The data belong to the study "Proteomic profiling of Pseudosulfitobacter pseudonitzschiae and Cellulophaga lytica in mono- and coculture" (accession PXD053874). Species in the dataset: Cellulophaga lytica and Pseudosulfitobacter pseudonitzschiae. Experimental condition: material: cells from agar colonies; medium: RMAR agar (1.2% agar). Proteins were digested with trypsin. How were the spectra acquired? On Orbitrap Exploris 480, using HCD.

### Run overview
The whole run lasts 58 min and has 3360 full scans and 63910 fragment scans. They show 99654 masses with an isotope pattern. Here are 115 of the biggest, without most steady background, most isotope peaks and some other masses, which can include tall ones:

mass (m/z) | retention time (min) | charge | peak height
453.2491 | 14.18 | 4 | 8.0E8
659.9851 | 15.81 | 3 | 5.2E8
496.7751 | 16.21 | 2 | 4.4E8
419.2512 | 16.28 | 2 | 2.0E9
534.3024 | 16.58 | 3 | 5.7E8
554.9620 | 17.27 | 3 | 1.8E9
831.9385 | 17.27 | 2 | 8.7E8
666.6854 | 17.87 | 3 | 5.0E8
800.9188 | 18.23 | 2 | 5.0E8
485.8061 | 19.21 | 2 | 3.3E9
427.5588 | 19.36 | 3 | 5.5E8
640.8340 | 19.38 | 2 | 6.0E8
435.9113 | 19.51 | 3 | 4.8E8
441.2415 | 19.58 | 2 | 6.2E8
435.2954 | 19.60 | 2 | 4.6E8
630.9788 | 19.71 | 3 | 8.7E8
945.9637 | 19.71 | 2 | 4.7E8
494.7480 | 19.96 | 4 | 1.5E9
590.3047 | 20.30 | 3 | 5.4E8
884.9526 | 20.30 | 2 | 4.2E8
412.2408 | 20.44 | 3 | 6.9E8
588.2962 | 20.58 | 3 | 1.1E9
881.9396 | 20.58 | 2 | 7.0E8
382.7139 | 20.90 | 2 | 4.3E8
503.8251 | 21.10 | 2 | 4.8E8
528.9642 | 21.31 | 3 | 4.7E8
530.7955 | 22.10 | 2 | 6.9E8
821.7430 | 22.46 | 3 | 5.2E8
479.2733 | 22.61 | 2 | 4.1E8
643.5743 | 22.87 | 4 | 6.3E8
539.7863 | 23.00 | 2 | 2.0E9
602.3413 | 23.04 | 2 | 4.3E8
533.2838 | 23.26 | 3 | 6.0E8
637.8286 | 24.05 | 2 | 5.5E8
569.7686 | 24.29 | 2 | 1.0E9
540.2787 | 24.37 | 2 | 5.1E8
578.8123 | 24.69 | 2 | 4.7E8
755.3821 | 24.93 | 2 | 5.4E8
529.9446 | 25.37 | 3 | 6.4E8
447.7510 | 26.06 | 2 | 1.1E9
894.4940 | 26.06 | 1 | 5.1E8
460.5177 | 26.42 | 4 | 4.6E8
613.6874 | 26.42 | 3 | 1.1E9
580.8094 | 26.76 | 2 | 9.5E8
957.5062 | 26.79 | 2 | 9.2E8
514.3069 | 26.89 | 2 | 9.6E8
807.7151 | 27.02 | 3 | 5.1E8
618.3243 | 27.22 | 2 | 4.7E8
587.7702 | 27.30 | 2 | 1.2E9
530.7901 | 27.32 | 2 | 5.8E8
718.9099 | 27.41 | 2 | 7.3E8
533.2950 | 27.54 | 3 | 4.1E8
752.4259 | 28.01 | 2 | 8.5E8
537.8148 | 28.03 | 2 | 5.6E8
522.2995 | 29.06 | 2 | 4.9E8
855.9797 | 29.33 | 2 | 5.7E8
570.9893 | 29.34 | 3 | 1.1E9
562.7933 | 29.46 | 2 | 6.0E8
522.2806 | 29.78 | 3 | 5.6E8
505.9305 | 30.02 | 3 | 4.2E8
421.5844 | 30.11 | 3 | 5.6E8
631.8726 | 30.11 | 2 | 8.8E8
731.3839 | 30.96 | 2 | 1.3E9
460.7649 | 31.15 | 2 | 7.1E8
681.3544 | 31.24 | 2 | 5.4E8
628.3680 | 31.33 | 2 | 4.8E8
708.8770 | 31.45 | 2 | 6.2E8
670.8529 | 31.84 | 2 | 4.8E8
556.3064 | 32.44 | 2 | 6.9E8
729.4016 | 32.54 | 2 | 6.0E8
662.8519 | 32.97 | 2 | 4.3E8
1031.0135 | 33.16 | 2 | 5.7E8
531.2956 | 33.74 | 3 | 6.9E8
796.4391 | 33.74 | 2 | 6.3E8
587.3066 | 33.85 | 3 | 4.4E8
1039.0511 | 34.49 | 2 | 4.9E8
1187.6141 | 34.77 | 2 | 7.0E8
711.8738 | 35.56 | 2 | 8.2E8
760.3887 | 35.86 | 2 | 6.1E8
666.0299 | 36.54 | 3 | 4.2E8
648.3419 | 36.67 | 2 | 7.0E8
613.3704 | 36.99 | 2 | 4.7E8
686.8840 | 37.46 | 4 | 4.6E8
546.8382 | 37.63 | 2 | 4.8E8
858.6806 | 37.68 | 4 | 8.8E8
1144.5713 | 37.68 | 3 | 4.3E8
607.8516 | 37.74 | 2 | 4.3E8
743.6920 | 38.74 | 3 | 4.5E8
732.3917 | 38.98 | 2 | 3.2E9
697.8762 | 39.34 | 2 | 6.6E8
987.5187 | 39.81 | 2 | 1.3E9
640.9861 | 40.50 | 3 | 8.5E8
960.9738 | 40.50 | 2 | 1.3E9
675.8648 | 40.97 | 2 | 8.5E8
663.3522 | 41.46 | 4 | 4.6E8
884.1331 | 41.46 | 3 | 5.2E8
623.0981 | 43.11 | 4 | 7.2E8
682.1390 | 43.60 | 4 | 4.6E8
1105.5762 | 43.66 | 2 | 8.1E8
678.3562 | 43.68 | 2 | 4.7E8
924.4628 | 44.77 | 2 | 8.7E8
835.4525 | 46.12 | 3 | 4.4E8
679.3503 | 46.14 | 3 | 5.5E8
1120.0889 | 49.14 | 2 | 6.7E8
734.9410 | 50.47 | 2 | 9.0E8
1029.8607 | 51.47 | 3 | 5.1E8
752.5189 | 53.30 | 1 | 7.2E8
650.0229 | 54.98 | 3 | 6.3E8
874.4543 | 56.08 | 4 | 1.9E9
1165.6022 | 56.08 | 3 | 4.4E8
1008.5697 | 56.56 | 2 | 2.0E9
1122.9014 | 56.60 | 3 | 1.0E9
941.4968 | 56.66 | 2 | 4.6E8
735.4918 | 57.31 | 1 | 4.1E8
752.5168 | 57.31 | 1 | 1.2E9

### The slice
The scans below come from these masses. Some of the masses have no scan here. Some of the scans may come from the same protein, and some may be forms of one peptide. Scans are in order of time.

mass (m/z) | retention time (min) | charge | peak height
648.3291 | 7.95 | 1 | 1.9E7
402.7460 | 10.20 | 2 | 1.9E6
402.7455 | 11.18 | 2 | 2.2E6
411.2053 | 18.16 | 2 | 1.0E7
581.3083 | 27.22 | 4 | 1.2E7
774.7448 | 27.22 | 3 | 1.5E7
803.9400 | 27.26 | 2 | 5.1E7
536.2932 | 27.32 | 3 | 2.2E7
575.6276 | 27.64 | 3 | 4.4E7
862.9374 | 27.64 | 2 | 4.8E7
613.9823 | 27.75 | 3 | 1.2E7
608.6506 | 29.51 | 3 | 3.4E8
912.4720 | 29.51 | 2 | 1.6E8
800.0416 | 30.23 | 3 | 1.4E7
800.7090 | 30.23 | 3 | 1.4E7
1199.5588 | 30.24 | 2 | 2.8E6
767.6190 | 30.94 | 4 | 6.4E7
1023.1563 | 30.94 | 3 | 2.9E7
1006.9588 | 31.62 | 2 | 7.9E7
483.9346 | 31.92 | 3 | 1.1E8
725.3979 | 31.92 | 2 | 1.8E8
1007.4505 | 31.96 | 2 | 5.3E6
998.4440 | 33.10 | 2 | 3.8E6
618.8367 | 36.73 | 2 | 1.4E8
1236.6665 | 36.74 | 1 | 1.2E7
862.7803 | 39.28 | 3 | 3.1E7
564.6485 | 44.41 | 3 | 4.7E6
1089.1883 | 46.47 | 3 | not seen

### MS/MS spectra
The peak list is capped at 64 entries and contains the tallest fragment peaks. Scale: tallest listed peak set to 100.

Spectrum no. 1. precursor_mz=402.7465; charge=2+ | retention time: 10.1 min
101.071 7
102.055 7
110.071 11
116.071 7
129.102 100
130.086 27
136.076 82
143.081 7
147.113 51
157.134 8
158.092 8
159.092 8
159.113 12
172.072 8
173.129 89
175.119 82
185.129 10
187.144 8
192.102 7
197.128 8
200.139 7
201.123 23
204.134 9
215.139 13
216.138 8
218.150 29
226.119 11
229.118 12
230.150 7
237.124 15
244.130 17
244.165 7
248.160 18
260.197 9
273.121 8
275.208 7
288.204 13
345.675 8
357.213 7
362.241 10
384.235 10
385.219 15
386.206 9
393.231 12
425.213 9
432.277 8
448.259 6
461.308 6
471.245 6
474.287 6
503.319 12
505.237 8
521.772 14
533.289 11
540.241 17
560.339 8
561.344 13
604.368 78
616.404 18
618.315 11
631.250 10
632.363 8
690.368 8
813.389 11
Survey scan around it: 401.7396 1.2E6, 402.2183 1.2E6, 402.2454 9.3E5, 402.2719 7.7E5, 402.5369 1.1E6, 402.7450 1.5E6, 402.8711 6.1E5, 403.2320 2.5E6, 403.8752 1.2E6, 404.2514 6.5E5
Suggested sequence: TVTAAITK
Conf.: 99%
Fragment ions: 129.102 = y1-H2O | 130.086 = y1-NH3 | 147.113 = y1 | 173.129 = a2 | 201.123 = b2 | 226.119 = internal-TAA-H2O | 230.150 = y2-H2O | 244.130 = internal-TAA | 248.160 = y2 | 357.213 = internal-TAAI | 432.277 = y4 | 503.319 = y5 | 604.368 = y6

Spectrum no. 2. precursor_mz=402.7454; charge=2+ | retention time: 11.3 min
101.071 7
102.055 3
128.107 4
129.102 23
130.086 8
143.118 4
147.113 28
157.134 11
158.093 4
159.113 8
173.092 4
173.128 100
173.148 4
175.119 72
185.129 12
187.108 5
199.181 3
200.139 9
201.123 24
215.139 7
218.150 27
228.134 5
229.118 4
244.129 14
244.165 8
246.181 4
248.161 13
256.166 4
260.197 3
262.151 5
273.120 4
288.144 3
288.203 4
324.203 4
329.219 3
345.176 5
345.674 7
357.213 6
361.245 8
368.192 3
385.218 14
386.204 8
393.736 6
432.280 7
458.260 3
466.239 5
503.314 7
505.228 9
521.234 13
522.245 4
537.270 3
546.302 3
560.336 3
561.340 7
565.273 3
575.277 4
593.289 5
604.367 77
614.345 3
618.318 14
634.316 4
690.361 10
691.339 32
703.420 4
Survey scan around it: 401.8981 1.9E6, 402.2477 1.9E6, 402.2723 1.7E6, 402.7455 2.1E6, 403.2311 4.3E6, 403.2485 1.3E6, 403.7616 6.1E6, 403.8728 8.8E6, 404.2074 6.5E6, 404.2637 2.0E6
The same precursor as scan 1. Shared peaks include scan 1's b2, y1, y2, y4, y5 and y6.
Suggested sequence: TVTAAITK
Conf.: 99%
Fragment ions: 129.102 = y1-H2O | 130.086 = y1-NH3 | 147.113 = y1 | 173.128 = a2 | 201.123 = b2 | 244.129 = internal-TAA | 248.161 = y2 | 256.166 = internal-AAI | 357.213 = internal-TAAI | 361.245 = y3 | 393.736 = precursor-H2O^2 | 432.280 = y4 | 503.314 = y5 | 604.367 = y6

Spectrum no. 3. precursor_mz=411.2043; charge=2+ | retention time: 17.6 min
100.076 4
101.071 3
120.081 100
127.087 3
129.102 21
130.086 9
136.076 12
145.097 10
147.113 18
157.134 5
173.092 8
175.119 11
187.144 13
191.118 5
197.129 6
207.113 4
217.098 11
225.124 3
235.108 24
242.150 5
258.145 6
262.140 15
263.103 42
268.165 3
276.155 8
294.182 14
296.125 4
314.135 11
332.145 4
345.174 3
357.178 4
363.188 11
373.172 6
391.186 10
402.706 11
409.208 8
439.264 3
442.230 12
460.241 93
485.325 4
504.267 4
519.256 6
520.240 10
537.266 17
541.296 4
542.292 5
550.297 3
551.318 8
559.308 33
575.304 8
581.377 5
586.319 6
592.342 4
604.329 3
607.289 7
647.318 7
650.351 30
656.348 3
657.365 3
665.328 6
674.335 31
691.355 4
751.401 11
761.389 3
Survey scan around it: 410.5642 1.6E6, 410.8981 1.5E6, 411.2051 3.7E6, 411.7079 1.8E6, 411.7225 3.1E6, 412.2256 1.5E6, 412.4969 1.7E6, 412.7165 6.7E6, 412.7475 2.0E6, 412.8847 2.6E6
Suggested sequence: FDVPTDK
Conf.: 90%
Fragment ions: 120.081 = Imm-F | 129.102 = y1-H2O | 130.086 = y1-NH3 | 147.113 = y1 | 197.129 = internal-VP | 235.108 = a2 | 262.140 = y2 | 263.103 = b2 | 296.125 = internal-PTD-H2O | 314.135 = internal-PTD | 345.174 = y3-H2O | 363.188 = y3 | 442.230 = y4-H2O | 460.241 = y4 | 541.296 = y5-H2O | 559.308 = y5 | 674.335 = y6
Probable co-eluting peptide: ATIQDFK (2+), giving 173.092 = b2 | 294.182 = y2 | 409.208 = y3 | 537.266 = y4 | 650.351 = y5 | 751.401 = y6

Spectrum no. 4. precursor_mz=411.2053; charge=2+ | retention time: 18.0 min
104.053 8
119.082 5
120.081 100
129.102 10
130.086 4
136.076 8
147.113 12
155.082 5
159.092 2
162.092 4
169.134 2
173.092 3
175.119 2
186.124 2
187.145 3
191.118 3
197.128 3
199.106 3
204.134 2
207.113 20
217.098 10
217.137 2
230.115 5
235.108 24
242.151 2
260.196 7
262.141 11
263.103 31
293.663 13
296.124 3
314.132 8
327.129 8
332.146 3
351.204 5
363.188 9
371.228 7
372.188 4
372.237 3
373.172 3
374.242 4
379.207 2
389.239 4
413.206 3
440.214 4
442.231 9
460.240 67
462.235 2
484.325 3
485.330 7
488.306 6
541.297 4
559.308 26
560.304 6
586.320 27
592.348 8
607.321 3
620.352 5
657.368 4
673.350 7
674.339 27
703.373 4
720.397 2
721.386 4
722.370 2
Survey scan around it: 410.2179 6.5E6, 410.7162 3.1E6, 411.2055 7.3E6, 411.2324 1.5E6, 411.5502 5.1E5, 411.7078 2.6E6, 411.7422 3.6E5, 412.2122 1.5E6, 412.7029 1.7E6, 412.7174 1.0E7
Same precursor as scan 3 and at about the same time. Shared peaks include scan 3's b2, y1, y2, y3, y4, y5 and y6.
Suggested sequence: FDVPTDK
Conf.: 99%
Fragment ions: 120.081 = Imm-F | 129.102 = y1-H2O | 130.086 = y1-NH3 | 147.113 = y1 | 169.134 = internal-VP-CO | 197.128 = internal-VP | 199.106 = internal-PT | 235.108 = a2 | 262.141 = y2 | 263.103 = b2 | 296.124 = internal-PTD-H2O | 314.132 = internal-PTD | 363.188 = y3 | 413.206 = internal-DVPT | 442.231 = y4-H2O | 460.240 = y4 | 541.297 = y5-H2O | 559.308 = y5 | 674.339 = y6

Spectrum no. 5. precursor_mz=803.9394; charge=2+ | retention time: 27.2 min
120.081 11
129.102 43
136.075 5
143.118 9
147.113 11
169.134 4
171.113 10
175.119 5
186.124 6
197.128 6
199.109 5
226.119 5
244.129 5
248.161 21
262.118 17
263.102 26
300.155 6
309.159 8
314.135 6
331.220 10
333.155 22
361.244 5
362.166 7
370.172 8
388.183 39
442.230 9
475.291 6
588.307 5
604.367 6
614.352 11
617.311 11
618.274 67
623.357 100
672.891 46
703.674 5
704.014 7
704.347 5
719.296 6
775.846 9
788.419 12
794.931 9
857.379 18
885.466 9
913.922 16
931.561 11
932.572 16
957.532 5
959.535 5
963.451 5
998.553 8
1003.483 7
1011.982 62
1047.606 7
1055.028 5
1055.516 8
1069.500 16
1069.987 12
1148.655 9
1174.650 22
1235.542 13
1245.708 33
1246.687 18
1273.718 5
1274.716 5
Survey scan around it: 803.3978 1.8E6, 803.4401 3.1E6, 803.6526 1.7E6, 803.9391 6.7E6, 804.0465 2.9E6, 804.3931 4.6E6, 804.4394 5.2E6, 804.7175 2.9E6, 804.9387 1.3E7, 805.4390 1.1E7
Relative to scan 4, this peptide measures about 785.47 Da heavier. Shared peaks include scan 4's b2 and y1. Shifted by that mass: that scan's y2 to 1047.606 (y10 here), y3 to 1148.655 (y11 here), y4 to 1245.708 (y12 here).
Suggested sequence: FDVPTDKTVTAAITK
Conf.: 99%
Fragment ions: 120.081 = Imm-F | 129.102 = y1-H2O | 147.113 = y1 | 226.119 = internal-TAA-H2O | 244.129 = internal-TAA | 248.161 = y2 | 263.102 = b2 | 314.135 = internal-PTD | 361.244 = y3 | 442.230 = internal-PTDK | 588.307 = b11^2 | 604.367 = y6 | 614.352 = y12-H2O^2 | 623.357 = y12^2 | 672.891 = y13^2 | 794.931 = precursor-H2O^2 | 932.572 = y9 | 1047.606 = y10 | 1148.655 = y11 | 1245.708 = y12

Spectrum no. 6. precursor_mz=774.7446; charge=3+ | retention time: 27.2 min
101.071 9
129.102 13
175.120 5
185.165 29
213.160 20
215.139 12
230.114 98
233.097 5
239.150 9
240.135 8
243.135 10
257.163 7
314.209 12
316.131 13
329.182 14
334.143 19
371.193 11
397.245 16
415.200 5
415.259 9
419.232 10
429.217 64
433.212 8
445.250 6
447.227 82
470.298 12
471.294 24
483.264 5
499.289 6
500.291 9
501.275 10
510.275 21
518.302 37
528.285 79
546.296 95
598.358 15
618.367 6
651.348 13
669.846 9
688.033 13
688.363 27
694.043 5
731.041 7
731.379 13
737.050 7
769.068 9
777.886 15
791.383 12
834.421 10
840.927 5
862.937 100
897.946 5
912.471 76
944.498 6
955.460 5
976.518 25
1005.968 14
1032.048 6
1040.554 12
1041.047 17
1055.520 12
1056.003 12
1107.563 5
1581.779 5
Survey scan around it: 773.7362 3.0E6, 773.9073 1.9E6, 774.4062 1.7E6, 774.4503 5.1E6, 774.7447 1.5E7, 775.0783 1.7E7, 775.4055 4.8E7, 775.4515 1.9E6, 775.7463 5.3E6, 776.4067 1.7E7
Suggested sequence: IEQKVGLTDVTLEYSRPSMR
Conf.: 90%
Fragment ions: 101.071 = Imm-Q | 175.120 = y1 | 215.139 = a2 | 243.135 = b2 | 314.209 = internal-VTL | 316.131 = internal-PSM | 371.193 = b3 | 471.294 = a4 | 499.289 = b4 | 598.358 = b5 | 651.348 = y17^3 | 669.846 = y11^2 | 737.050 = y19^3 | 769.068 = precursor-NH3^3 | 777.886 = y13^2 | 834.421 = y14^2 | 862.937 = y15^2 | 912.471 = y16^2 | 976.518 = y17^2 | 1040.554 = y18^2 | 1041.047 = y18^2 isotope

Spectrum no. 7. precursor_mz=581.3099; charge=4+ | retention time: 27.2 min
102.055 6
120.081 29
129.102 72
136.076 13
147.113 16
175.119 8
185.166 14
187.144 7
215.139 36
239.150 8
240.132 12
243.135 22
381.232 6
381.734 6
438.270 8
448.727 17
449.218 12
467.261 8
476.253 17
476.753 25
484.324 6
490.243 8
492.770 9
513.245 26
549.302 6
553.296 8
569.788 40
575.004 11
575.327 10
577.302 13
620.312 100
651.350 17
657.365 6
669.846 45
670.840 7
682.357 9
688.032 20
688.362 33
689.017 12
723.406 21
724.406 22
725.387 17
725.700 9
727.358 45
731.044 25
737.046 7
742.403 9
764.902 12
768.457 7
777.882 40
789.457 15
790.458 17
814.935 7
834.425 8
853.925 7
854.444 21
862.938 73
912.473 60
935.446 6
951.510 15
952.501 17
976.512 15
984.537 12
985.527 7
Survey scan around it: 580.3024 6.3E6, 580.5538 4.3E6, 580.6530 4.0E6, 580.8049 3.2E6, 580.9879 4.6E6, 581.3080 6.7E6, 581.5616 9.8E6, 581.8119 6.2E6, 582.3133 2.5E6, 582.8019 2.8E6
The same neutral mass as scan 6, in a different charge state and at about the same time. Shared peaks include scan 6's y11^2, y13^2, y14^2, y15^2, y16^2, y17^2, y17^3 and y19^3.
Suggested sequence: IEQKVGLTDVTLEYSRPSMR
Conf.: 99%
Fragment ions: 102.055 = Imm-E | 136.076 = Imm-Y | 175.119 = y1 | 215.139 = a2 | 243.135 = b2 | 448.727 = y7^2 | 490.243 = y4 | 492.770 = b9^2 | 513.245 = y8^2 | 569.788 = y9^2 | 620.312 = y10^2 | 651.350 = y17^3 | 669.846 = y11^2 | 727.358 = y12^2 | 737.046 = y19^3 | 768.457 = b7 | 777.882 = y13^2 | 834.425 = y14^2 | 853.925 = y15-H2O^2 | 862.938 = y15^2 | 912.473 = y16^2 | 976.512 = y17^2 | 984.537 = b9

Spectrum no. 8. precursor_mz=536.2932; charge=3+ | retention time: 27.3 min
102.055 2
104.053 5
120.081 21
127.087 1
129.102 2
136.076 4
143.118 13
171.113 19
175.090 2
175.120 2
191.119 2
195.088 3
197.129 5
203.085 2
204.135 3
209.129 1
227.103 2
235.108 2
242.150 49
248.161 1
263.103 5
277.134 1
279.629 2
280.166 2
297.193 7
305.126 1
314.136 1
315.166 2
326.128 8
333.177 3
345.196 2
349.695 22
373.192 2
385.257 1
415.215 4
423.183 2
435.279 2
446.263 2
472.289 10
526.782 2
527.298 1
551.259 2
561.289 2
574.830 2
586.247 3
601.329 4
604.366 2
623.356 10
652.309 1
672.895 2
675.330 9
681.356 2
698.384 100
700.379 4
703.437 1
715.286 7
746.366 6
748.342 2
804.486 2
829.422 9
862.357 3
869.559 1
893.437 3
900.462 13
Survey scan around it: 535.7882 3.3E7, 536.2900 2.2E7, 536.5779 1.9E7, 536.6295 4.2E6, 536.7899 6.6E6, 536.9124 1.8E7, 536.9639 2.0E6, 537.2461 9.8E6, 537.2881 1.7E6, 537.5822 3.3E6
The same neutral mass as scan 5, in a different charge state and at about the same time. The peaks in common include scan 5's b2, y2, y6, y12^2 and y13^2.
Suggested sequence: FDVPTDKTVTAAITK
Conf.: 90%
Fragment ions: 120.081 = Imm-F | 129.102 = y1-H2O | 235.108 = a2 | 248.161 = y2 | 263.103 = b2 | 574.830 = y11^2 | 604.366 = y6 | 623.356 = y12^2 | 672.895 = y13^2 | 703.437 = y7 | 804.486 = y8
Probable co-eluting peptide: GHMPYEFANDIEGK (3+), giving 195.088 = b2 | 204.135 = y2 | 326.128 = b3 | 333.177 = y3 | 423.183 = b4 | 446.263 = y4 | 561.289 = y5 | 586.247 = b5 | 675.330 = y6 | 715.286 = b6 | 746.366 = y7 | 862.357 = b7 | 893.437 = y8

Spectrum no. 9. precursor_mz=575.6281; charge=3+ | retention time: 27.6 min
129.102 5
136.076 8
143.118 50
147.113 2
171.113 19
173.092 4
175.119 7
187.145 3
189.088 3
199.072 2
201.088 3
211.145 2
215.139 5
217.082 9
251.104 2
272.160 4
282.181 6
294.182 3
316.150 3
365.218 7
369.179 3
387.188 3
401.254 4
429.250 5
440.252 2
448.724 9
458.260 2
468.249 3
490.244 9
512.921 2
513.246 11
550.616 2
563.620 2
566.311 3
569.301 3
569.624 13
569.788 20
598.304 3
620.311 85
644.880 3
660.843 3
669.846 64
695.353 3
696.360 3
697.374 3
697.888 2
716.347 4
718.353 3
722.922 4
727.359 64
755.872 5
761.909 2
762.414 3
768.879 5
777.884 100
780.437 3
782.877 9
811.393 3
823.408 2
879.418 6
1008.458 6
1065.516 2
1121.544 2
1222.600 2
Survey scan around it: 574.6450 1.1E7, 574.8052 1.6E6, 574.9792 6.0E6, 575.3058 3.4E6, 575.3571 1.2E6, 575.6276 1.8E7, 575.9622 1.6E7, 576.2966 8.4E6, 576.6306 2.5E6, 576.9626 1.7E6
Against scan 7, this peptide measures about 597.35 Da lighter. The peaks in common include that scan's y4, y7^2, y8^2, y9^2, y10^2, y11^2, y12^2 and y13^2. Moved by the same mass: scan 7's b7 to 171.113 (b2 here), b9 to 387.188 (b4 here).
Suggested sequence: GLTDVTLEYSRPSMR
Conf.: 99%
Fragment ions: 136.076 = Imm-Y | 143.118 = a2 | 171.113 = b2 | 175.119 = y1 | 187.145 = internal-LT-CO | 189.088 = internal-TD-CO | 199.072 = internal-TD-H2O | 215.139 = internal-LT | 217.082 = internal-TD | 251.104 = internal-YS | 272.160 = b3 | 316.150 = internal-TDV | 369.179 = b4-H2O | 387.188 = b4 | 448.724 = y7^2 | 468.249 = b5-H2O | 490.244 = y4 | 513.246 = y8^2 | 569.624 = precursor-H2O^3 | 569.788 = y9^2 | 620.311 = y10^2 | 660.843 = y11-H2O^2 | 669.846 = y11^2 | 716.347 = y6-NH3 | 718.353 = y12-H2O^2 | 727.359 = y12^2 | 768.879 = y13-H2O^2 | 777.884 = y13^2 | 879.418 = y7-NH3 | 1008.458 = y8-NH3 | 1121.544 = y9-NH3 | 1222.600 = y10-NH3

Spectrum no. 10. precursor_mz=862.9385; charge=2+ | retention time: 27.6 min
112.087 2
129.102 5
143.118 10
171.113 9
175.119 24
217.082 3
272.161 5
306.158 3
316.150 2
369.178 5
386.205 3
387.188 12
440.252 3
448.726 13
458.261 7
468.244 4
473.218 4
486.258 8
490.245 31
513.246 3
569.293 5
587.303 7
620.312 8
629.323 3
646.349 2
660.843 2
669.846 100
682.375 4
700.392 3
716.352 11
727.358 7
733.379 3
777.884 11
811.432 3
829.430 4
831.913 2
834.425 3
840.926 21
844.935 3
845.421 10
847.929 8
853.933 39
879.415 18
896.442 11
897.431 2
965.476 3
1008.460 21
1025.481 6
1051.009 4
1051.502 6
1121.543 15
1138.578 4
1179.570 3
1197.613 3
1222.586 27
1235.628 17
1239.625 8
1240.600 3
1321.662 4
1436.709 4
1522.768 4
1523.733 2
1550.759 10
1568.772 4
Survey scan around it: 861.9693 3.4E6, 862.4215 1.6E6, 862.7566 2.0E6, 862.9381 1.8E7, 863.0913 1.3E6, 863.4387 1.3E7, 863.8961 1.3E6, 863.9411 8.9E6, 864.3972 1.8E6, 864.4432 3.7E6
Same neutral mass as scan 9, in a different charge state and at about the same time. The peaks in common include scan 9's y1, y4, y7^2, y8^2, y10^2, y11^2, y12^2 and y13^2.
Suggested sequence: GLTDVTLEYSRPSMR
Conf.: 99%
Fragment ions: 112.087 = Imm-R-NH3 | 143.118 = a2 | 171.113 = b2 | 175.119 = y1 | 217.082 = internal-TD | 272.161 = b3 | 306.158 = y2 | 316.150 = internal-TDV | 369.178 = b4-H2O | 387.188 = b4 | 448.726 = y7^2 | 458.261 = a5 | 468.244 = b5-H2O | 473.218 = y4-NH3 | 486.258 = b5 | 490.245 = y4 | 513.246 = y8^2 | 569.293 = b6-H2O | 587.303 = b6 | 620.312 = y10^2 | 629.323 = y5-NH3 | 646.349 = y5 | 660.843 = y11-H2O^2 | 669.846 = y11^2 | 682.375 = b7-H2O | 700.392 = b7 | 716.352 = y6-NH3 | 727.358 = y12^2 | 733.379 = y6 | 777.884 = y13^2 | 829.430 = b8 | 834.425 = y14^2 | 853.933 = precursor-H2O^2 | 879.415 = y7-NH3 | 896.442 = y7 | 1008.460 = y8-NH3 | 1025.481 = y8 | 1121.543 = y9-NH3 | 1138.578 = y9 | 1222.586 = y10-NH3 | 1235.628 = b11 | 1239.625 = y10 | 1321.662 = y11-NH3 | 1522.768 = a14 | 1550.759 = b14

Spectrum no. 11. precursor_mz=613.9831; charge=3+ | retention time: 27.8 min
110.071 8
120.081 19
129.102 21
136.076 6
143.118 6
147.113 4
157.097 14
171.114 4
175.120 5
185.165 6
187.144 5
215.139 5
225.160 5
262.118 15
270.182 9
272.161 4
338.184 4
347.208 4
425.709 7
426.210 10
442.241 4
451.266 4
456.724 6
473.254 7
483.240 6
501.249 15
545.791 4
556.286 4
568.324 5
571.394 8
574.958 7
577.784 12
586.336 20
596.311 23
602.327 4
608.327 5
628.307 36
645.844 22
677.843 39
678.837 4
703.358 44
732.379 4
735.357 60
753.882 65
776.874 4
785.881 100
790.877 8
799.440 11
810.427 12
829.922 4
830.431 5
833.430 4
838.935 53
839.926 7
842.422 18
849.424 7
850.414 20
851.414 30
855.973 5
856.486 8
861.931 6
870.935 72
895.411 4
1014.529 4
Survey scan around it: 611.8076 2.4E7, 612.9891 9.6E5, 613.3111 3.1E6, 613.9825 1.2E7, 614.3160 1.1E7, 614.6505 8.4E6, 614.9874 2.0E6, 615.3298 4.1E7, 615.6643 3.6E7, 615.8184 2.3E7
Suggested sequence: VGLTDVTLEYSRPSM[Oxidation]R
Conf.: 99%
Fragment ions: 129.102 = a2 | 136.076 = Imm-Y | 143.118 = internal-GL-CO | 157.097 = b2 | 171.114 = internal-GL | 175.120 = y1 | 187.144 = internal-LT-CO | 215.139 = internal-LT | 270.182 = b3 | 272.161 = internal-GLT | 442.241 = y4-CH4SO | 456.724 = y7^2 | 577.784 = y9^2 | 596.311 = y10-CH4SO^2 | 628.307 = y10^2 | 645.844 = y11-CH4SO^2 | 677.843 = y11^2 | 703.358 = y12-CH4SO^2 | 735.357 = y12^2 | 753.882 = y13-CH4SO^2 | 776.874 = y13-H2O^2 | 785.881 = y13^2 | 810.427 = y14-CH4SO^2 | 838.935 = y15-CH4SO^2 | 842.422 = y14^2 | 861.931 = y15-H2O^2 | 870.935 = y15^2 | 895.411 = y7-NH3

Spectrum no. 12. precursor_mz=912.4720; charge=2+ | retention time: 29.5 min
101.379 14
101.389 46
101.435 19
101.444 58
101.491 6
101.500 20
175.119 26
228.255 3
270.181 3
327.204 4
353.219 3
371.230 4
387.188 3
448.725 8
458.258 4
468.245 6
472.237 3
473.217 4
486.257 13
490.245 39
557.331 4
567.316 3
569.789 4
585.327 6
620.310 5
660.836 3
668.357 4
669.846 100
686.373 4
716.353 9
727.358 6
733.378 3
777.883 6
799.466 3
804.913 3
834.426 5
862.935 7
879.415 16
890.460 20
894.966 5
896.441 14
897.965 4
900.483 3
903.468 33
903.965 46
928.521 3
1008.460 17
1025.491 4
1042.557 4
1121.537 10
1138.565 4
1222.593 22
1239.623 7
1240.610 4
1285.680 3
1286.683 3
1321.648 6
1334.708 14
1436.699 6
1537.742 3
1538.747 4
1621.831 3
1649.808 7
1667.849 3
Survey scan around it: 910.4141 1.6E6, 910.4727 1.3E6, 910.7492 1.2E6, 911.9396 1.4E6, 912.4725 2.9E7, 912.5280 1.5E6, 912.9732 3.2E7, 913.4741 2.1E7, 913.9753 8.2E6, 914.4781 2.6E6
Against scan 11, the neutral mass is about 16.00 Da lighter. Shared peaks include that scan's b3 and y1. Moved by the same mass, divided by the ion's charge: that scan's y9^2 to 569.789, y10^2 to 620.310, y11^2 to 669.846, y12^2 to 727.358, y13^2 to 777.883.
Suggested sequence: VGLTDVTLEYSRPSMR
Conf.: 99%
Fragment ions: 175.119 = y1 | 270.181 = b3 | 353.219 = b4-H2O | 371.230 = b4 | 387.188 = internal-GLTD | 468.245 = b5-H2O | 472.237 = y4-H2O | 473.217 = y4-NH3 | 486.257 = b5 | 490.245 = y4 | 557.331 = a6 | 567.316 = b6-H2O | 569.789 = y9^2 | 585.327 = b6 | 620.310 = y10^2 | 660.836 = y11-H2O^2 | 668.357 = b7-H2O | 669.846 = y11^2 | 686.373 = b7 | 716.353 = y6-NH3 | 727.358 = y12^2 | 733.378 = y6 | 777.883 = y13^2 | 799.466 = b8 | 834.426 = y14^2 | 862.935 = y15^2 | 879.415 = y7-NH3 | 896.441 = y7 | 903.468 = precursor-H2O^2 | 903.965 = precursor-NH3^2 | 1008.460 = y8-NH3 | 1025.491 = y8 | 1121.537 = y9-NH3 | 1138.565 = y9 | 1222.593 = y10-NH3 | 1239.623 = y10 | 1321.648 = y11-NH3 | 1334.708 = b12 | 1436.699 = y12-NH3 | 1537.742 = y13-NH3 | 1538.747 = y13-NH3 isotope | 1621.831 = a15 | 1649.808 = b15 | 1667.849 = y14

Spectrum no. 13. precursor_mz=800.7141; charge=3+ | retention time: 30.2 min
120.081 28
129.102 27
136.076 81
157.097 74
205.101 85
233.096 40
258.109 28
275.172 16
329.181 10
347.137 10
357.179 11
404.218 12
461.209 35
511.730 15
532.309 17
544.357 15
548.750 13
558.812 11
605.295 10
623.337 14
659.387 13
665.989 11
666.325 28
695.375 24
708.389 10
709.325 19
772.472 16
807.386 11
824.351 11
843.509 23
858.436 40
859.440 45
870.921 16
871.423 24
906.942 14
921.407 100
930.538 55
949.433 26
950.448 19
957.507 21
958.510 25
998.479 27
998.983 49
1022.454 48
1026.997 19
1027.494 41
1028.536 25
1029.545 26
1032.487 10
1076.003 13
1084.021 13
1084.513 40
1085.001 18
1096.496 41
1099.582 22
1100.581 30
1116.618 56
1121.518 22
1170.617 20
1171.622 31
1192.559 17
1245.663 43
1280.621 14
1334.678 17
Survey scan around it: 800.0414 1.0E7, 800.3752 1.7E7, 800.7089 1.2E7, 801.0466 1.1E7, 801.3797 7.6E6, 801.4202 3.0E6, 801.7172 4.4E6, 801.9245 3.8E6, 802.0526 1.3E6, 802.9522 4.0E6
Suggested sequence: TMNGPSAQDYYAAAVYYKEAGK with an M+2 precursor
Conf.: 65%
Alternative assignments: TMNGPSAQ[Deamidated]DYYAAAVYYKEAGK with an M+1 precursor (20%); something unlisted (15%)
The 1 Da shift has two readings: isotope or deamidation.
Fragment ions, assuming the first: 129.102 = y1-H2O | 136.076 = Imm-Y | 205.101 = a2 | 233.096 = b2 | 258.109 = internal-EAG | 275.172 = y3 | 329.181 = internal-KEA | 347.137 = b3 | 404.218 = y4 | 532.309 = y5 | 695.375 = y6 | 858.436 = y7 | 859.440 = y7 isotope | 957.507 = y8 | 958.510 = y8 isotope | 1028.536 = y9 | 1029.545 = y9 isotope | 1099.582 = y10 | 1100.581 = y10 isotope | 1170.617 = y11 | 1171.622 = y11 isotope

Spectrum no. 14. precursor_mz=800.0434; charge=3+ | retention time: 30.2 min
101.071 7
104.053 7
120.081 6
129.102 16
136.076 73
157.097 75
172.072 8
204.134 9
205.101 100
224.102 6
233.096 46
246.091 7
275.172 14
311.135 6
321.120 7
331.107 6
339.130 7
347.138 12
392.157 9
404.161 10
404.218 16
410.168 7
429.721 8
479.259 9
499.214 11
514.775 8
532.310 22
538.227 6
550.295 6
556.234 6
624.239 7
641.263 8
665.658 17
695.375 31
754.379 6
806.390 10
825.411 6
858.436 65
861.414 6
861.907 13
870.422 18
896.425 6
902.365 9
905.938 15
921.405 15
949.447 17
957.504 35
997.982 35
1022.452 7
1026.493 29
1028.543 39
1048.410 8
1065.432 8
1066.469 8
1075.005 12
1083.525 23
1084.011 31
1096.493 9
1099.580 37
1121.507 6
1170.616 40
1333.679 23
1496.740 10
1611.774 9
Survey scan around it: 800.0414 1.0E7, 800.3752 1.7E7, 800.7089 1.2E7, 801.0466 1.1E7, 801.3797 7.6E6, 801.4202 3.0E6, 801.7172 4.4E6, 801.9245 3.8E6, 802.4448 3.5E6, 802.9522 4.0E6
Suggested sequence: TMNGPSAQDYYAAAVYYKEAGK
Conf.: 99%
Fragment ions: 101.071 = Imm-Q | 104.053 = Imm-M | 129.102 = y1-H2O | 136.076 = Imm-Y | 172.072 = internal-NG | 204.134 = y2 | 205.101 = a2 | 233.096 = b2 | 246.091 = internal-MN | 275.172 = y3 | 347.138 = b3 | 404.161 = b4 | 404.218 = y4 | 429.721 = y7^2 | 479.259 = y8^2 | 499.214 = internal-PSAQD | 514.775 = y9^2 | 532.310 = y5 | 550.295 = y10^2 | 695.375 = y6 | 806.390 = y14^2 | 858.436 = y7 | 861.414 = y15-H2O^2 | 861.907 = y15-NH3^2 | 870.422 = y15^2 | 902.365 = b9 | 905.938 = y16^2 | 949.447 = y17^2 | 957.504 = y8 | 997.982 = y18^2 | 1026.493 = y19^2 | 1028.543 = y9 | 1048.410 = b10-NH3 | 1065.432 = b10 | 1075.005 = y20-NH3^2 | 1099.580 = y10 | 1170.616 = y11 | 1333.679 = y12 | 1496.740 = y13 | 1611.774 = y14

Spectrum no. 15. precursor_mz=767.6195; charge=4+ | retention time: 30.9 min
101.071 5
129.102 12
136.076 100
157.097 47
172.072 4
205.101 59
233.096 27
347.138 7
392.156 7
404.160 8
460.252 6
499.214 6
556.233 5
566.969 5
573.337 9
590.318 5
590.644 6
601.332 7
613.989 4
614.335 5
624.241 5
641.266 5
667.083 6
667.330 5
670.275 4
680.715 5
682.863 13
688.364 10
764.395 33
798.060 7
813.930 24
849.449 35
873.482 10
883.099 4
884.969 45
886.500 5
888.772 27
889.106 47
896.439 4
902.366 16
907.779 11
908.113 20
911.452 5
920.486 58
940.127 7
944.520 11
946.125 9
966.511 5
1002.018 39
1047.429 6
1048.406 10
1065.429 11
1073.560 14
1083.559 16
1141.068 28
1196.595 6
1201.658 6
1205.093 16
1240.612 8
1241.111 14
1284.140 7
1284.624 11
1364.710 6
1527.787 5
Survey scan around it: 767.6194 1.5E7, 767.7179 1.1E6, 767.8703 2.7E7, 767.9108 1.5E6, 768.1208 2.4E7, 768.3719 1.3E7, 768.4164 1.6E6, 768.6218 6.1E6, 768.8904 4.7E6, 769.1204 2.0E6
Against scan 14, this peptide measures about 669.34 Da heavier. Shared peaks include scan 14's b2, b3, b4, b9 and b10. Moved by the same mass: scan 14's y2 to 873.482 (y8 here), y3 to 944.520 (y9 here), y4 to 1073.560 (y10 here), y5 to 1201.658 (y11 here), y6 to 1364.710 (y12 here).
Suggested sequence: TMNGPSAQDYYAAAVYYKEAGKDINQAK
Conf.: 99%
Fragment ions: 101.071 = Imm-Q | 129.102 = y1-H2O | 136.076 = Imm-Y | 172.072 = internal-NG | 205.101 = a2 | 233.096 = b2 | 347.138 = b3 | 404.160 = b4 | 460.252 = y4 | 499.214 = internal-PSAQD | 573.337 = y5 | 590.318 = y16^3 | 601.332 = y11^2 | 613.989 = y17^3 | 641.266 = b7-H2O | 682.863 = y12^2 | 688.364 = y6 | 764.395 = y13^2 | 813.930 = y14^2 | 849.449 = y15^2 | 873.482 = y8 | 884.969 = y16^2 | 888.772 = y24^3 | 889.106 = y24^3 isotope | 902.366 = b9 | 907.779 = y25^3 | 908.113 = y25^3 isotope | 920.486 = y17^2 | 944.520 = y9 | 1002.018 = y18^2 | 1047.429 = b10-H2O | 1048.406 = b10-NH3 | 1065.429 = b10 | 1073.560 = y10 | 1083.559 = y19^2 | 1141.068 = y20^2 | 1201.658 = y11 | 1205.093 = y21^2 | 1240.612 = y22^2 | 1241.111 = y22^2 isotope | 1364.710 = y12 | 1527.787 = y13

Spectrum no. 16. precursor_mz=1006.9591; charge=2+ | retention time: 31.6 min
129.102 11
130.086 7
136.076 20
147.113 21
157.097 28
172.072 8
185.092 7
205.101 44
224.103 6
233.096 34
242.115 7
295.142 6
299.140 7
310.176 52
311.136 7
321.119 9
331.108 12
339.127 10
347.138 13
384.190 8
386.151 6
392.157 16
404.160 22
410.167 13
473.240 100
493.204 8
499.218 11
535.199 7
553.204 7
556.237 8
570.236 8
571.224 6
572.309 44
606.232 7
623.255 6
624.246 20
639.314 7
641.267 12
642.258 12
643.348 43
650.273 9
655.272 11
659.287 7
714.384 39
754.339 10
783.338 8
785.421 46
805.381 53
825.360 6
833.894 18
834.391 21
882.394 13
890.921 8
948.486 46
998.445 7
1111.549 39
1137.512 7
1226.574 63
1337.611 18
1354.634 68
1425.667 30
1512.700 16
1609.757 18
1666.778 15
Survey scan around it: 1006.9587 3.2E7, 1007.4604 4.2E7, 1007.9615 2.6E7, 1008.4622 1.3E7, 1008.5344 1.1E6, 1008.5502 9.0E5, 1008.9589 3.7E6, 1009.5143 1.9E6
Compared with scan 14, this peptide measures about 385.20 Da lighter. Shared peaks include scan 14's b2, b3 and b4. Shifted by that mass: that scan's y6 to 310.176 (y2 here), y7 to 473.240 (y3 here), y8 to 572.309 (y4 here), y9 to 643.348 (y5 here), y10 to 714.384 (y6 here).
Suggested sequence: TMNGPSAQDYYAAAVYYK
Conf.: 99%
Fragment ions: 129.102 = y1-H2O | 130.086 = y1-NH3 | 136.076 = Imm-Y | 147.113 = y1 | 157.097 = internal-PS-CO | 172.072 = internal-NG | 185.092 = internal-PS | 205.101 = a2 | 224.103 = internal-GPS-H2O | 233.096 = b2 | 242.115 = internal-GPS | 310.176 = y2 | 347.138 = b3 | 384.190 = internal-PSAQ | 386.151 = b4-H2O | 404.160 = b4 | 473.240 = y3 | 499.218 = internal-PSAQD | 570.236 = b6-H2O | 571.224 = b6-NH3 | 572.309 = y4 | 641.267 = b7-H2O | 642.258 = b7-NH3 | 643.348 = y5 | 659.287 = b7 | 714.384 = y6 | 785.421 = y7 | 805.381 = y14^2 | 833.894 = y15^2 | 834.391 = y15^2 isotope | 882.394 = y16-NH3^2 | 890.921 = y16^2 | 948.486 = y8 | 998.445 = precursor-NH3^2 | 1111.549 = y9 | 1226.574 = y10 | 1337.611 = y11-NH3 | 1354.634 = y11 | 1425.667 = y12 | 1512.700 = y13 | 1609.757 = y14 | 1666.778 = y15

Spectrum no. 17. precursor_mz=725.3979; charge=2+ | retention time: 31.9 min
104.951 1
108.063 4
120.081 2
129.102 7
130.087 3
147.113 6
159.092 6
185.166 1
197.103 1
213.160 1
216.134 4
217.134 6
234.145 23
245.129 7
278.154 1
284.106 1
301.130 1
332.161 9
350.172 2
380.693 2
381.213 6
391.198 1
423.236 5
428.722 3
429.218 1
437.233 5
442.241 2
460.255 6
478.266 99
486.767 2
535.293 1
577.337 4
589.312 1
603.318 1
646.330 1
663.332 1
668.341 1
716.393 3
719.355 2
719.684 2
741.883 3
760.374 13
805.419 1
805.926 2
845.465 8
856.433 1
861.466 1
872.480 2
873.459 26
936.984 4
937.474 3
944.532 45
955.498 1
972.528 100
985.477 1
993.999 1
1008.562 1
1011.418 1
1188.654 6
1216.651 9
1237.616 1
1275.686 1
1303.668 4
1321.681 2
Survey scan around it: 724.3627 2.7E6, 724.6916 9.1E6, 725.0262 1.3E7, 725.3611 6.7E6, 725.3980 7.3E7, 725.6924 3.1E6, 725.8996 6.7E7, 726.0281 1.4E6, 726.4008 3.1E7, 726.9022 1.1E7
Suggested sequence: GREVFGNLVPFSK
Conf.: 99%
Fragment ions: 120.081 = Imm-F | 129.102 = y1-H2O | 130.087 = y1-NH3 | 147.113 = y1 | 185.166 = internal-LV-CO | 197.103 = b2-NH3 | 213.160 = internal-LV | 216.134 = y2-H2O | 217.134 = internal-PF-CO | 234.145 = y2 | 245.129 = internal-PF | 332.161 = internal-PFS | 380.693 = b7^2 | 381.213 = y3 | 428.722 = b8-NH3^2 | 437.233 = b8^2 | 442.241 = b4 | 460.255 = y4-H2O | 478.266 = y4 | 486.767 = b9^2 | 535.293 = b10^2 | 577.337 = y5 | 589.312 = b5 | 646.330 = b6 | 716.393 = precursor-H2O^2 | 760.374 = b7 | 845.465 = a8 | 856.433 = b8-NH3 | 873.459 = b8 | 944.532 = a9 | 955.498 = b9-NH3 | 972.528 = b9 | 1008.562 = y9 | 1188.654 = a11 | 1216.651 = b11 | 1275.686 = a12 | 1303.668 = b12

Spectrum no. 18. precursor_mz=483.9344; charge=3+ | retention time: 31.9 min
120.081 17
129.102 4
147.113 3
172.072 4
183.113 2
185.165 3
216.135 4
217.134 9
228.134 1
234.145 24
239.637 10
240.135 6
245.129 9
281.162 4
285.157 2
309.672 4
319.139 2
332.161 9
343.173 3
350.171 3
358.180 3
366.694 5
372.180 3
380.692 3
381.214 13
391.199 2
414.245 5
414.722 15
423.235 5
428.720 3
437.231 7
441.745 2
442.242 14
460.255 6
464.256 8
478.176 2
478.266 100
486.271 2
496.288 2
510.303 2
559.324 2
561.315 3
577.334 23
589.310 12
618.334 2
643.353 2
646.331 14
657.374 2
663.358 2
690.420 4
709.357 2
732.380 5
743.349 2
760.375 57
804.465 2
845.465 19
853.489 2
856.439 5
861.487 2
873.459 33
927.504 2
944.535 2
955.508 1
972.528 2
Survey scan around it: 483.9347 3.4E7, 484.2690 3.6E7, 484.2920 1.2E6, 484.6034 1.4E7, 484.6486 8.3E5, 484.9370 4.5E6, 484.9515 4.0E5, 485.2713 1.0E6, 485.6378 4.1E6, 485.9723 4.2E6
Same neutral mass as scan 17, at another charge and at about the same time. Shared peaks include scan 17's b8, b8^2, b9, y1, y2, y3, y4 and y5.
Suggested sequence: GREVFGNLVPFSK
Conf.: 99%
Fragment ions: 120.081 = Imm-F | 129.102 = y1-H2O | 147.113 = y1 | 172.072 = internal-GN | 216.135 = y2-H2O | 217.134 = internal-PF-CO | 228.134 = internal-NL | 234.145 = y2 | 239.637 = y4^2 | 245.129 = internal-PF | 285.157 = internal-GNL | 319.139 = internal-FGN | 332.161 = internal-PFS | 343.173 = b3 | 372.180 = b7-NH3^2 | 380.692 = b7^2 | 381.214 = y3 | 414.245 = a4 | 428.720 = b8-NH3^2 | 437.231 = b8^2 | 442.242 = b4 | 460.255 = y4-H2O | 478.266 = y4 | 559.324 = y5-H2O | 561.315 = a5 | 577.334 = y5 | 589.310 = b5 | 618.334 = a6 | 646.331 = b6 | 690.420 = y6 | 732.380 = a7 | 743.349 = b7-NH3 | 760.375 = b7 | 804.465 = y7 | 845.465 = a8 | 856.439 = b8-NH3 | 861.487 = y8 | 873.459 = b8 | 944.535 = a9 | 955.508 = b9-NH3 | 972.528 = b9

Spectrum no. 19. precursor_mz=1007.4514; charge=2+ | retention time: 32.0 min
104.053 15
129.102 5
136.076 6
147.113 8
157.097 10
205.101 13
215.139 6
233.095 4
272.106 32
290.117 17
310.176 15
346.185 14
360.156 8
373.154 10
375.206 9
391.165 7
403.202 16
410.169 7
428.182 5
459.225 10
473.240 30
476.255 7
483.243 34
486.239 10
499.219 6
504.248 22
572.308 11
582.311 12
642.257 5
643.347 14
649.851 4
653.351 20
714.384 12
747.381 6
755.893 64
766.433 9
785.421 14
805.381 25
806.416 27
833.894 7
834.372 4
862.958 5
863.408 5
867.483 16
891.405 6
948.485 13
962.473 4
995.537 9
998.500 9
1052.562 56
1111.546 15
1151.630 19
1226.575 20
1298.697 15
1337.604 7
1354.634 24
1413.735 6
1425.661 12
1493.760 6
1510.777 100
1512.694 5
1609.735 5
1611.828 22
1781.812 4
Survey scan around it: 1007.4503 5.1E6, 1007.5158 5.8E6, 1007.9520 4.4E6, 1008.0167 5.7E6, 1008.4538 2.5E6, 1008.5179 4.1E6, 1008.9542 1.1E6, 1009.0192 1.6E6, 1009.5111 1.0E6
Compared with scan 16, the neutral mass is about 0.98 Da heavier. The peaks in common include scan 16's y8, y9, y10, y11, y12, y13, y14^2 and y15^2. Shifted by that mass, divided by the ion's charge: that scan's y16^2 to 891.405.
Suggested sequence: TMN[Deamidated]GPSAQDYYAAAVYYK
Conf.: 98%
Fragment ions: 104.053 = Imm-M | 129.102 = y1-H2O | 136.076 = Imm-Y | 147.113 = y1 | 205.101 = a2 | 233.095 = b2 | 310.176 = y2 | 473.240 = y3 | 572.308 = y4 | 642.257 = b7-H2O | 643.347 = y5 | 714.384 = y6 | 785.421 = y7 | 805.381 = y14^2 | 833.894 = y15^2 | 891.405 = y16^2 | 948.485 = y8 | 1111.546 = y9 | 1226.575 = y10 | 1337.604 = y11-NH3 | 1354.634 = y11 | 1425.661 = y12 | 1512.694 = y13 | 1781.812 = y16

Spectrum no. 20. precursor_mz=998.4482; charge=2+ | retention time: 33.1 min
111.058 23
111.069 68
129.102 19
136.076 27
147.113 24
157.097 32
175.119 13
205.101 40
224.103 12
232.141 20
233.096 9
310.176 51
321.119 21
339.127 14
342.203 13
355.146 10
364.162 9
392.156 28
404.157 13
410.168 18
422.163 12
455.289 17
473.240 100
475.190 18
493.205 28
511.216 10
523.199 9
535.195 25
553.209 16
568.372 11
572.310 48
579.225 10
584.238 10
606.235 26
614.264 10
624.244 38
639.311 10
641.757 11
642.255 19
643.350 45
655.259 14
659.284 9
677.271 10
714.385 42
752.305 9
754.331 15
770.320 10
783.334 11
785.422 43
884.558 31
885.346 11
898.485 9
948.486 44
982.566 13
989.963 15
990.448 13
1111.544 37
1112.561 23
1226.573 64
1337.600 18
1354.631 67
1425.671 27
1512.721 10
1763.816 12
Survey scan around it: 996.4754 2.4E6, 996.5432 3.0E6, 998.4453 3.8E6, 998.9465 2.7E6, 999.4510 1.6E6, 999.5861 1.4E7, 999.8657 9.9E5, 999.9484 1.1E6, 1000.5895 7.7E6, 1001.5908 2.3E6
Suggested sequence: TMN[Ammonia-loss]GPSAQDYYAAAVYYK
Conf.: 50%
Alternative assignments: something unlisted (50%)
Fragment ions: 129.102 = y1-H2O | 136.076 = Imm-Y | 147.113 = y1 | 205.101 = a2 | 233.096 = b2 | 310.176 = y2 | 473.240 = y3 | 553.209 = b6-H2O | 572.310 = y4 | 614.264 = a7 | 624.244 = b7-H2O | 642.255 = b7 | 643.350 = y5 | 714.385 = y6 | 752.305 = b8-H2O | 770.320 = b8 | 785.422 = y7 | 885.346 = b9 | 948.486 = y8 | 1111.544 = y9 | 1226.573 = y10 | 1337.600 = y11-NH3 | 1354.631 = y11 | 1425.671 = y12 | 1512.721 = y13 | 1763.816 = y16

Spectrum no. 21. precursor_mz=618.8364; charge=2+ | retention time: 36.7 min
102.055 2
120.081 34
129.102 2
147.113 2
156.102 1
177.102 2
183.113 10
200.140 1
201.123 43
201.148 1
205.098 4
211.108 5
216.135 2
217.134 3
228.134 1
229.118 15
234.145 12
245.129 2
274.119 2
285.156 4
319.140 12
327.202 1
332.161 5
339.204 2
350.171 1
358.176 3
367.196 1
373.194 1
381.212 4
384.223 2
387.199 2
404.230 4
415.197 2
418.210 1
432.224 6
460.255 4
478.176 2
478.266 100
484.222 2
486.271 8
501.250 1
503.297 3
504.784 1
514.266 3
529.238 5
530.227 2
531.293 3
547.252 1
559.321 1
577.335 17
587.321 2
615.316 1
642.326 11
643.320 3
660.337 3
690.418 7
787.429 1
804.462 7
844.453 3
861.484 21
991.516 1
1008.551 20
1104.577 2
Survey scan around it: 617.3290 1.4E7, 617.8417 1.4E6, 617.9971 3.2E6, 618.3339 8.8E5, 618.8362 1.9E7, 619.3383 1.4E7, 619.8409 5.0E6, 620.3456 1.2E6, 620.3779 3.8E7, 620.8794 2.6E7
Relative to scan 17, this peptide measures about 213.12 Da lighter. The peaks in common include that scan's y1, y2, y3, y4, y5 and y9. Shifted by that mass: scan 17's b4 to 229.118 (b2 here), b7 to 547.252 (b5 here), b8 to 660.337 (b6 here).
Suggested sequence: EVFGNLVPFSK
Conf.: 99%
Fragment ions: 102.055 = a1 | 120.081 = Imm-F | 129.102 = y1-H2O | 147.113 = y1 | 177.102 = internal-FG-CO | 200.140 = internal-NL-CO | 201.123 = a2 | 205.098 = internal-FG | 211.108 = b2-H2O | 216.135 = y2-H2O | 217.134 = internal-PF-CO | 228.134 = internal-NL | 229.118 = b2 | 234.145 = y2 | 245.129 = internal-PF | 285.156 = internal-GNL | 319.140 = internal-FGN | 327.202 = internal-NLV | 332.161 = internal-PFS | 358.176 = b3-H2O | 381.212 = y3 | 384.223 = internal-GNLV | 415.197 = b4-H2O | 418.210 = internal-VFGN | 432.224 = internal-FGNL | 460.255 = y4-H2O | 478.266 = y4 | 504.784 = y9^2 | 529.238 = b5-H2O | 530.227 = b5-NH3 | 547.252 = b5 | 559.321 = y5-H2O | 577.335 = y5 | 642.326 = b6-H2O | 660.337 = b6 | 690.418 = y6 | 787.429 = y7-NH3 | 804.462 = y7 | 844.453 = y8-NH3 | 861.484 = y8 | 1008.551 = y9

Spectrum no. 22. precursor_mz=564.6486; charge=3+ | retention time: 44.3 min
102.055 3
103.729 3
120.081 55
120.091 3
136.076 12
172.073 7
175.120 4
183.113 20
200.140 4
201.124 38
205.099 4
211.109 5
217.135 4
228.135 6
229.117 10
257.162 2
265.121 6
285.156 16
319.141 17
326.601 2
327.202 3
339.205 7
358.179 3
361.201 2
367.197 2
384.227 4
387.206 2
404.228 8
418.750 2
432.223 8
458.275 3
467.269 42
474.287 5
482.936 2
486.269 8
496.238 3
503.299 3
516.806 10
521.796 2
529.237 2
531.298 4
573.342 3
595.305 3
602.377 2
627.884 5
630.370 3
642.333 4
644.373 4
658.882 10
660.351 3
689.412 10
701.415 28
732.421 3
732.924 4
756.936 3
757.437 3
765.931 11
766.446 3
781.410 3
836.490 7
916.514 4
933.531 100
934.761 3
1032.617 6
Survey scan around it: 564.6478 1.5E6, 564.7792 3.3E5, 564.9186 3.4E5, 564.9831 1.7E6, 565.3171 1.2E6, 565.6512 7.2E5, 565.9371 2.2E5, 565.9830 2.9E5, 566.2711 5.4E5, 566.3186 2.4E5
Against scan 21, the neutral mass is about 455.27 Da heavier. Recurring here: that scan's b2 and b6. Moved by the same mass: that scan's y1 to 602.377 (y4 here), y2 to 689.412 (y5 here), y3 to 836.490 (y6 here), y4 to 933.531 (y7 here), y5 to 1032.617 (y8 here).
Suggested sequence: EVFGNLVPFSKLWR
Conf.: 99%
Fragment ions: 102.055 = a1 | 120.081 = Imm-F | 172.073 = internal-GN | 175.120 = y1 | 200.140 = internal-NL-CO | 201.124 = a2 | 205.099 = internal-FG | 211.109 = b2-H2O | 228.135 = internal-NL | 229.117 = b2 | 285.156 = internal-GNL | 319.141 = internal-FGN | 327.202 = internal-NLV | 358.179 = b3-H2O | 361.201 = y2 | 384.227 = internal-GNLV | 418.750 = y6^2 | 458.275 = y7-H2O^2 | 467.269 = y7^2 | 474.287 = y3 | 516.806 = y8^2 | 529.237 = b5-H2O | 573.342 = y9^2 | 602.377 = y4 | 630.370 = y10^2 | 642.333 = b6-H2O | 658.882 = y11^2 | 660.351 = b6 | 689.412 = y5 | 732.421 = y12^2 | 732.924 = y12^2 isotope | 836.490 = y6 | 916.514 = y7-NH3 | 933.531 = y7 | 1032.617 = y8

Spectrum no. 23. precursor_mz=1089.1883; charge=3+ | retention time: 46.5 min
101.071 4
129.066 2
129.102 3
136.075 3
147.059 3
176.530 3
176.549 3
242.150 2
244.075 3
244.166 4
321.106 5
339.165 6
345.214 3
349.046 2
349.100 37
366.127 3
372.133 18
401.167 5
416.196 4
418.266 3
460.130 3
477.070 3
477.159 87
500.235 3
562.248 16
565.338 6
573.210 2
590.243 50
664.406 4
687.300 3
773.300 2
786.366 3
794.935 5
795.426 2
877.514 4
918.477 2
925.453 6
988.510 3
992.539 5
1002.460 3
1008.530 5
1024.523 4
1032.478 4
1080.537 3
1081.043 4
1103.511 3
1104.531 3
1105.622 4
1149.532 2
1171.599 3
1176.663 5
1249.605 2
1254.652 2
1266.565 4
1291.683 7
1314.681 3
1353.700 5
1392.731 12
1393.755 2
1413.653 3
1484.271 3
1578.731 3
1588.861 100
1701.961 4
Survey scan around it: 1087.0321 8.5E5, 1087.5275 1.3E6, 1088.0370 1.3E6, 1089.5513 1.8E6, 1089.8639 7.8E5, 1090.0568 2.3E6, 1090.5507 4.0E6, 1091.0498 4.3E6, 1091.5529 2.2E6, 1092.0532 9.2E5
Suggested sequence: GSYAVFTKPGESSWEIIFYADTNNWGTPK
Conf.: 80%
Alternative assignments: something unlisted (20%)
Fragment ions: 129.102 = y1-H2O | 136.075 = Imm-Y | 244.166 = y2 | 345.214 = y3 | 1008.530 = b10 | 1032.478 = y9 | 1103.511 = y10 | 1149.532 = y20-NH3^2 | 1266.565 = y11 | 1413.653 = y12

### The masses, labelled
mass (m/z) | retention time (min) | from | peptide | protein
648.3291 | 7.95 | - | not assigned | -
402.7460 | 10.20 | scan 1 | TVTAAITK | Uncharacterized protein (F0RE21)
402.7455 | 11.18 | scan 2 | TVTAAITK | Uncharacterized protein (F0RE21)
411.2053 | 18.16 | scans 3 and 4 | FDVPTDK | Uncharacterized protein (F0RE21)
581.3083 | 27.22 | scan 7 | IEQKVGLTDVTLEYSRPSMR | Uncharacterized protein (F0RE21)
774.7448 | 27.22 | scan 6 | IEQKVGLTDVTLEYSRPSMR | Uncharacterized protein (F0RE21)
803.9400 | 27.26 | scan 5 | FDVPTDKTVTAAITK | Uncharacterized protein (F0RE21)
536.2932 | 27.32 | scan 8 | FDVPTDKTVTAAITK | Uncharacterized protein (F0RE21)
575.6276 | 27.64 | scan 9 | GLTDVTLEYSRPSMR | Uncharacterized protein (F0RE21)
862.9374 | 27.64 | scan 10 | GLTDVTLEYSRPSMR | Uncharacterized protein (F0RE21)
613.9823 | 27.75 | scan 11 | VGLTDVTLEYSRPSM[Oxidation]R | Uncharacterized protein (F0RE21)
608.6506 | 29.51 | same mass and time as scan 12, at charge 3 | VGLTDVTLEYSRPSMR | Uncharacterized protein (F0RE21)
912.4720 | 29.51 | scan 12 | VGLTDVTLEYSRPSMR | Uncharacterized protein (F0RE21)
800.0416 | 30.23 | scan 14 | TMNGPSAQDYYAAAVYYKEAGK | Uncharacterized protein (F0RE21)
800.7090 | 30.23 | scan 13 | TMNGPSAQDYYAAAVYYKEAGK with an M+2 precursor (uncertain) | Uncharacterized protein (F0RE21)
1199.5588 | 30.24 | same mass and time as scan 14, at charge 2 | TMNGPSAQDYYAAAVYYKEAGK | Uncharacterized protein (F0RE21)
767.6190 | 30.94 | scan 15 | TMNGPSAQDYYAAAVYYKEAGKDINQAK | Uncharacterized protein (F0RE21)
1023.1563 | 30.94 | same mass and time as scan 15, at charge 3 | TMNGPSAQDYYAAAVYYKEAGKDINQAK | Uncharacterized protein (F0RE21)
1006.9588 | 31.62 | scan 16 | TMNGPSAQDYYAAAVYYK | Uncharacterized protein (F0RE21)
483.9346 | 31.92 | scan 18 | GREVFGNLVPFSK | Uncharacterized protein (F0RE21)
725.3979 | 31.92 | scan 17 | GREVFGNLVPFSK | Uncharacterized protein (F0RE21)
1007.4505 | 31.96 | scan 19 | TMN[Deamidated]GPSAQDYYAAAVYYK | Uncharacterized protein (F0RE21)
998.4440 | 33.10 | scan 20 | TMN[Ammonia-loss]GPSAQDYYAAAVYYK (only a guess) | Uncharacterized protein (F0RE21), if the peptide is right
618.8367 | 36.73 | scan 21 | EVFGNLVPFSK | Uncharacterized protein (F0RE21)
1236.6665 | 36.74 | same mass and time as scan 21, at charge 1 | EVFGNLVPFSK | Uncharacterized protein (F0RE21)
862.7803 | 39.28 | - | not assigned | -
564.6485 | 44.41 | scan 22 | EVFGNLVPFSKLWR | Uncharacterized protein (F0RE21)
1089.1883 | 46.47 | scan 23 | GSYAVFTKPGESSWEIIFYADTNNWGTPK (uncertain) | Uncharacterized protein (F0RE21), if the peptide is right

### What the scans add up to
- Scans 1, 2, 3, 4, 5, 6, 7, 8, 9, 10, 11, 12, 13, 14, 15, 16, 17, 18, 19, 21 and 22: 12 peptides of Uncharacterized protein (Celly_3159, F0RE21). These scans cover residues 32-67 and 172-214 of its 281 residues. Scans 20 and 23 may belong here too.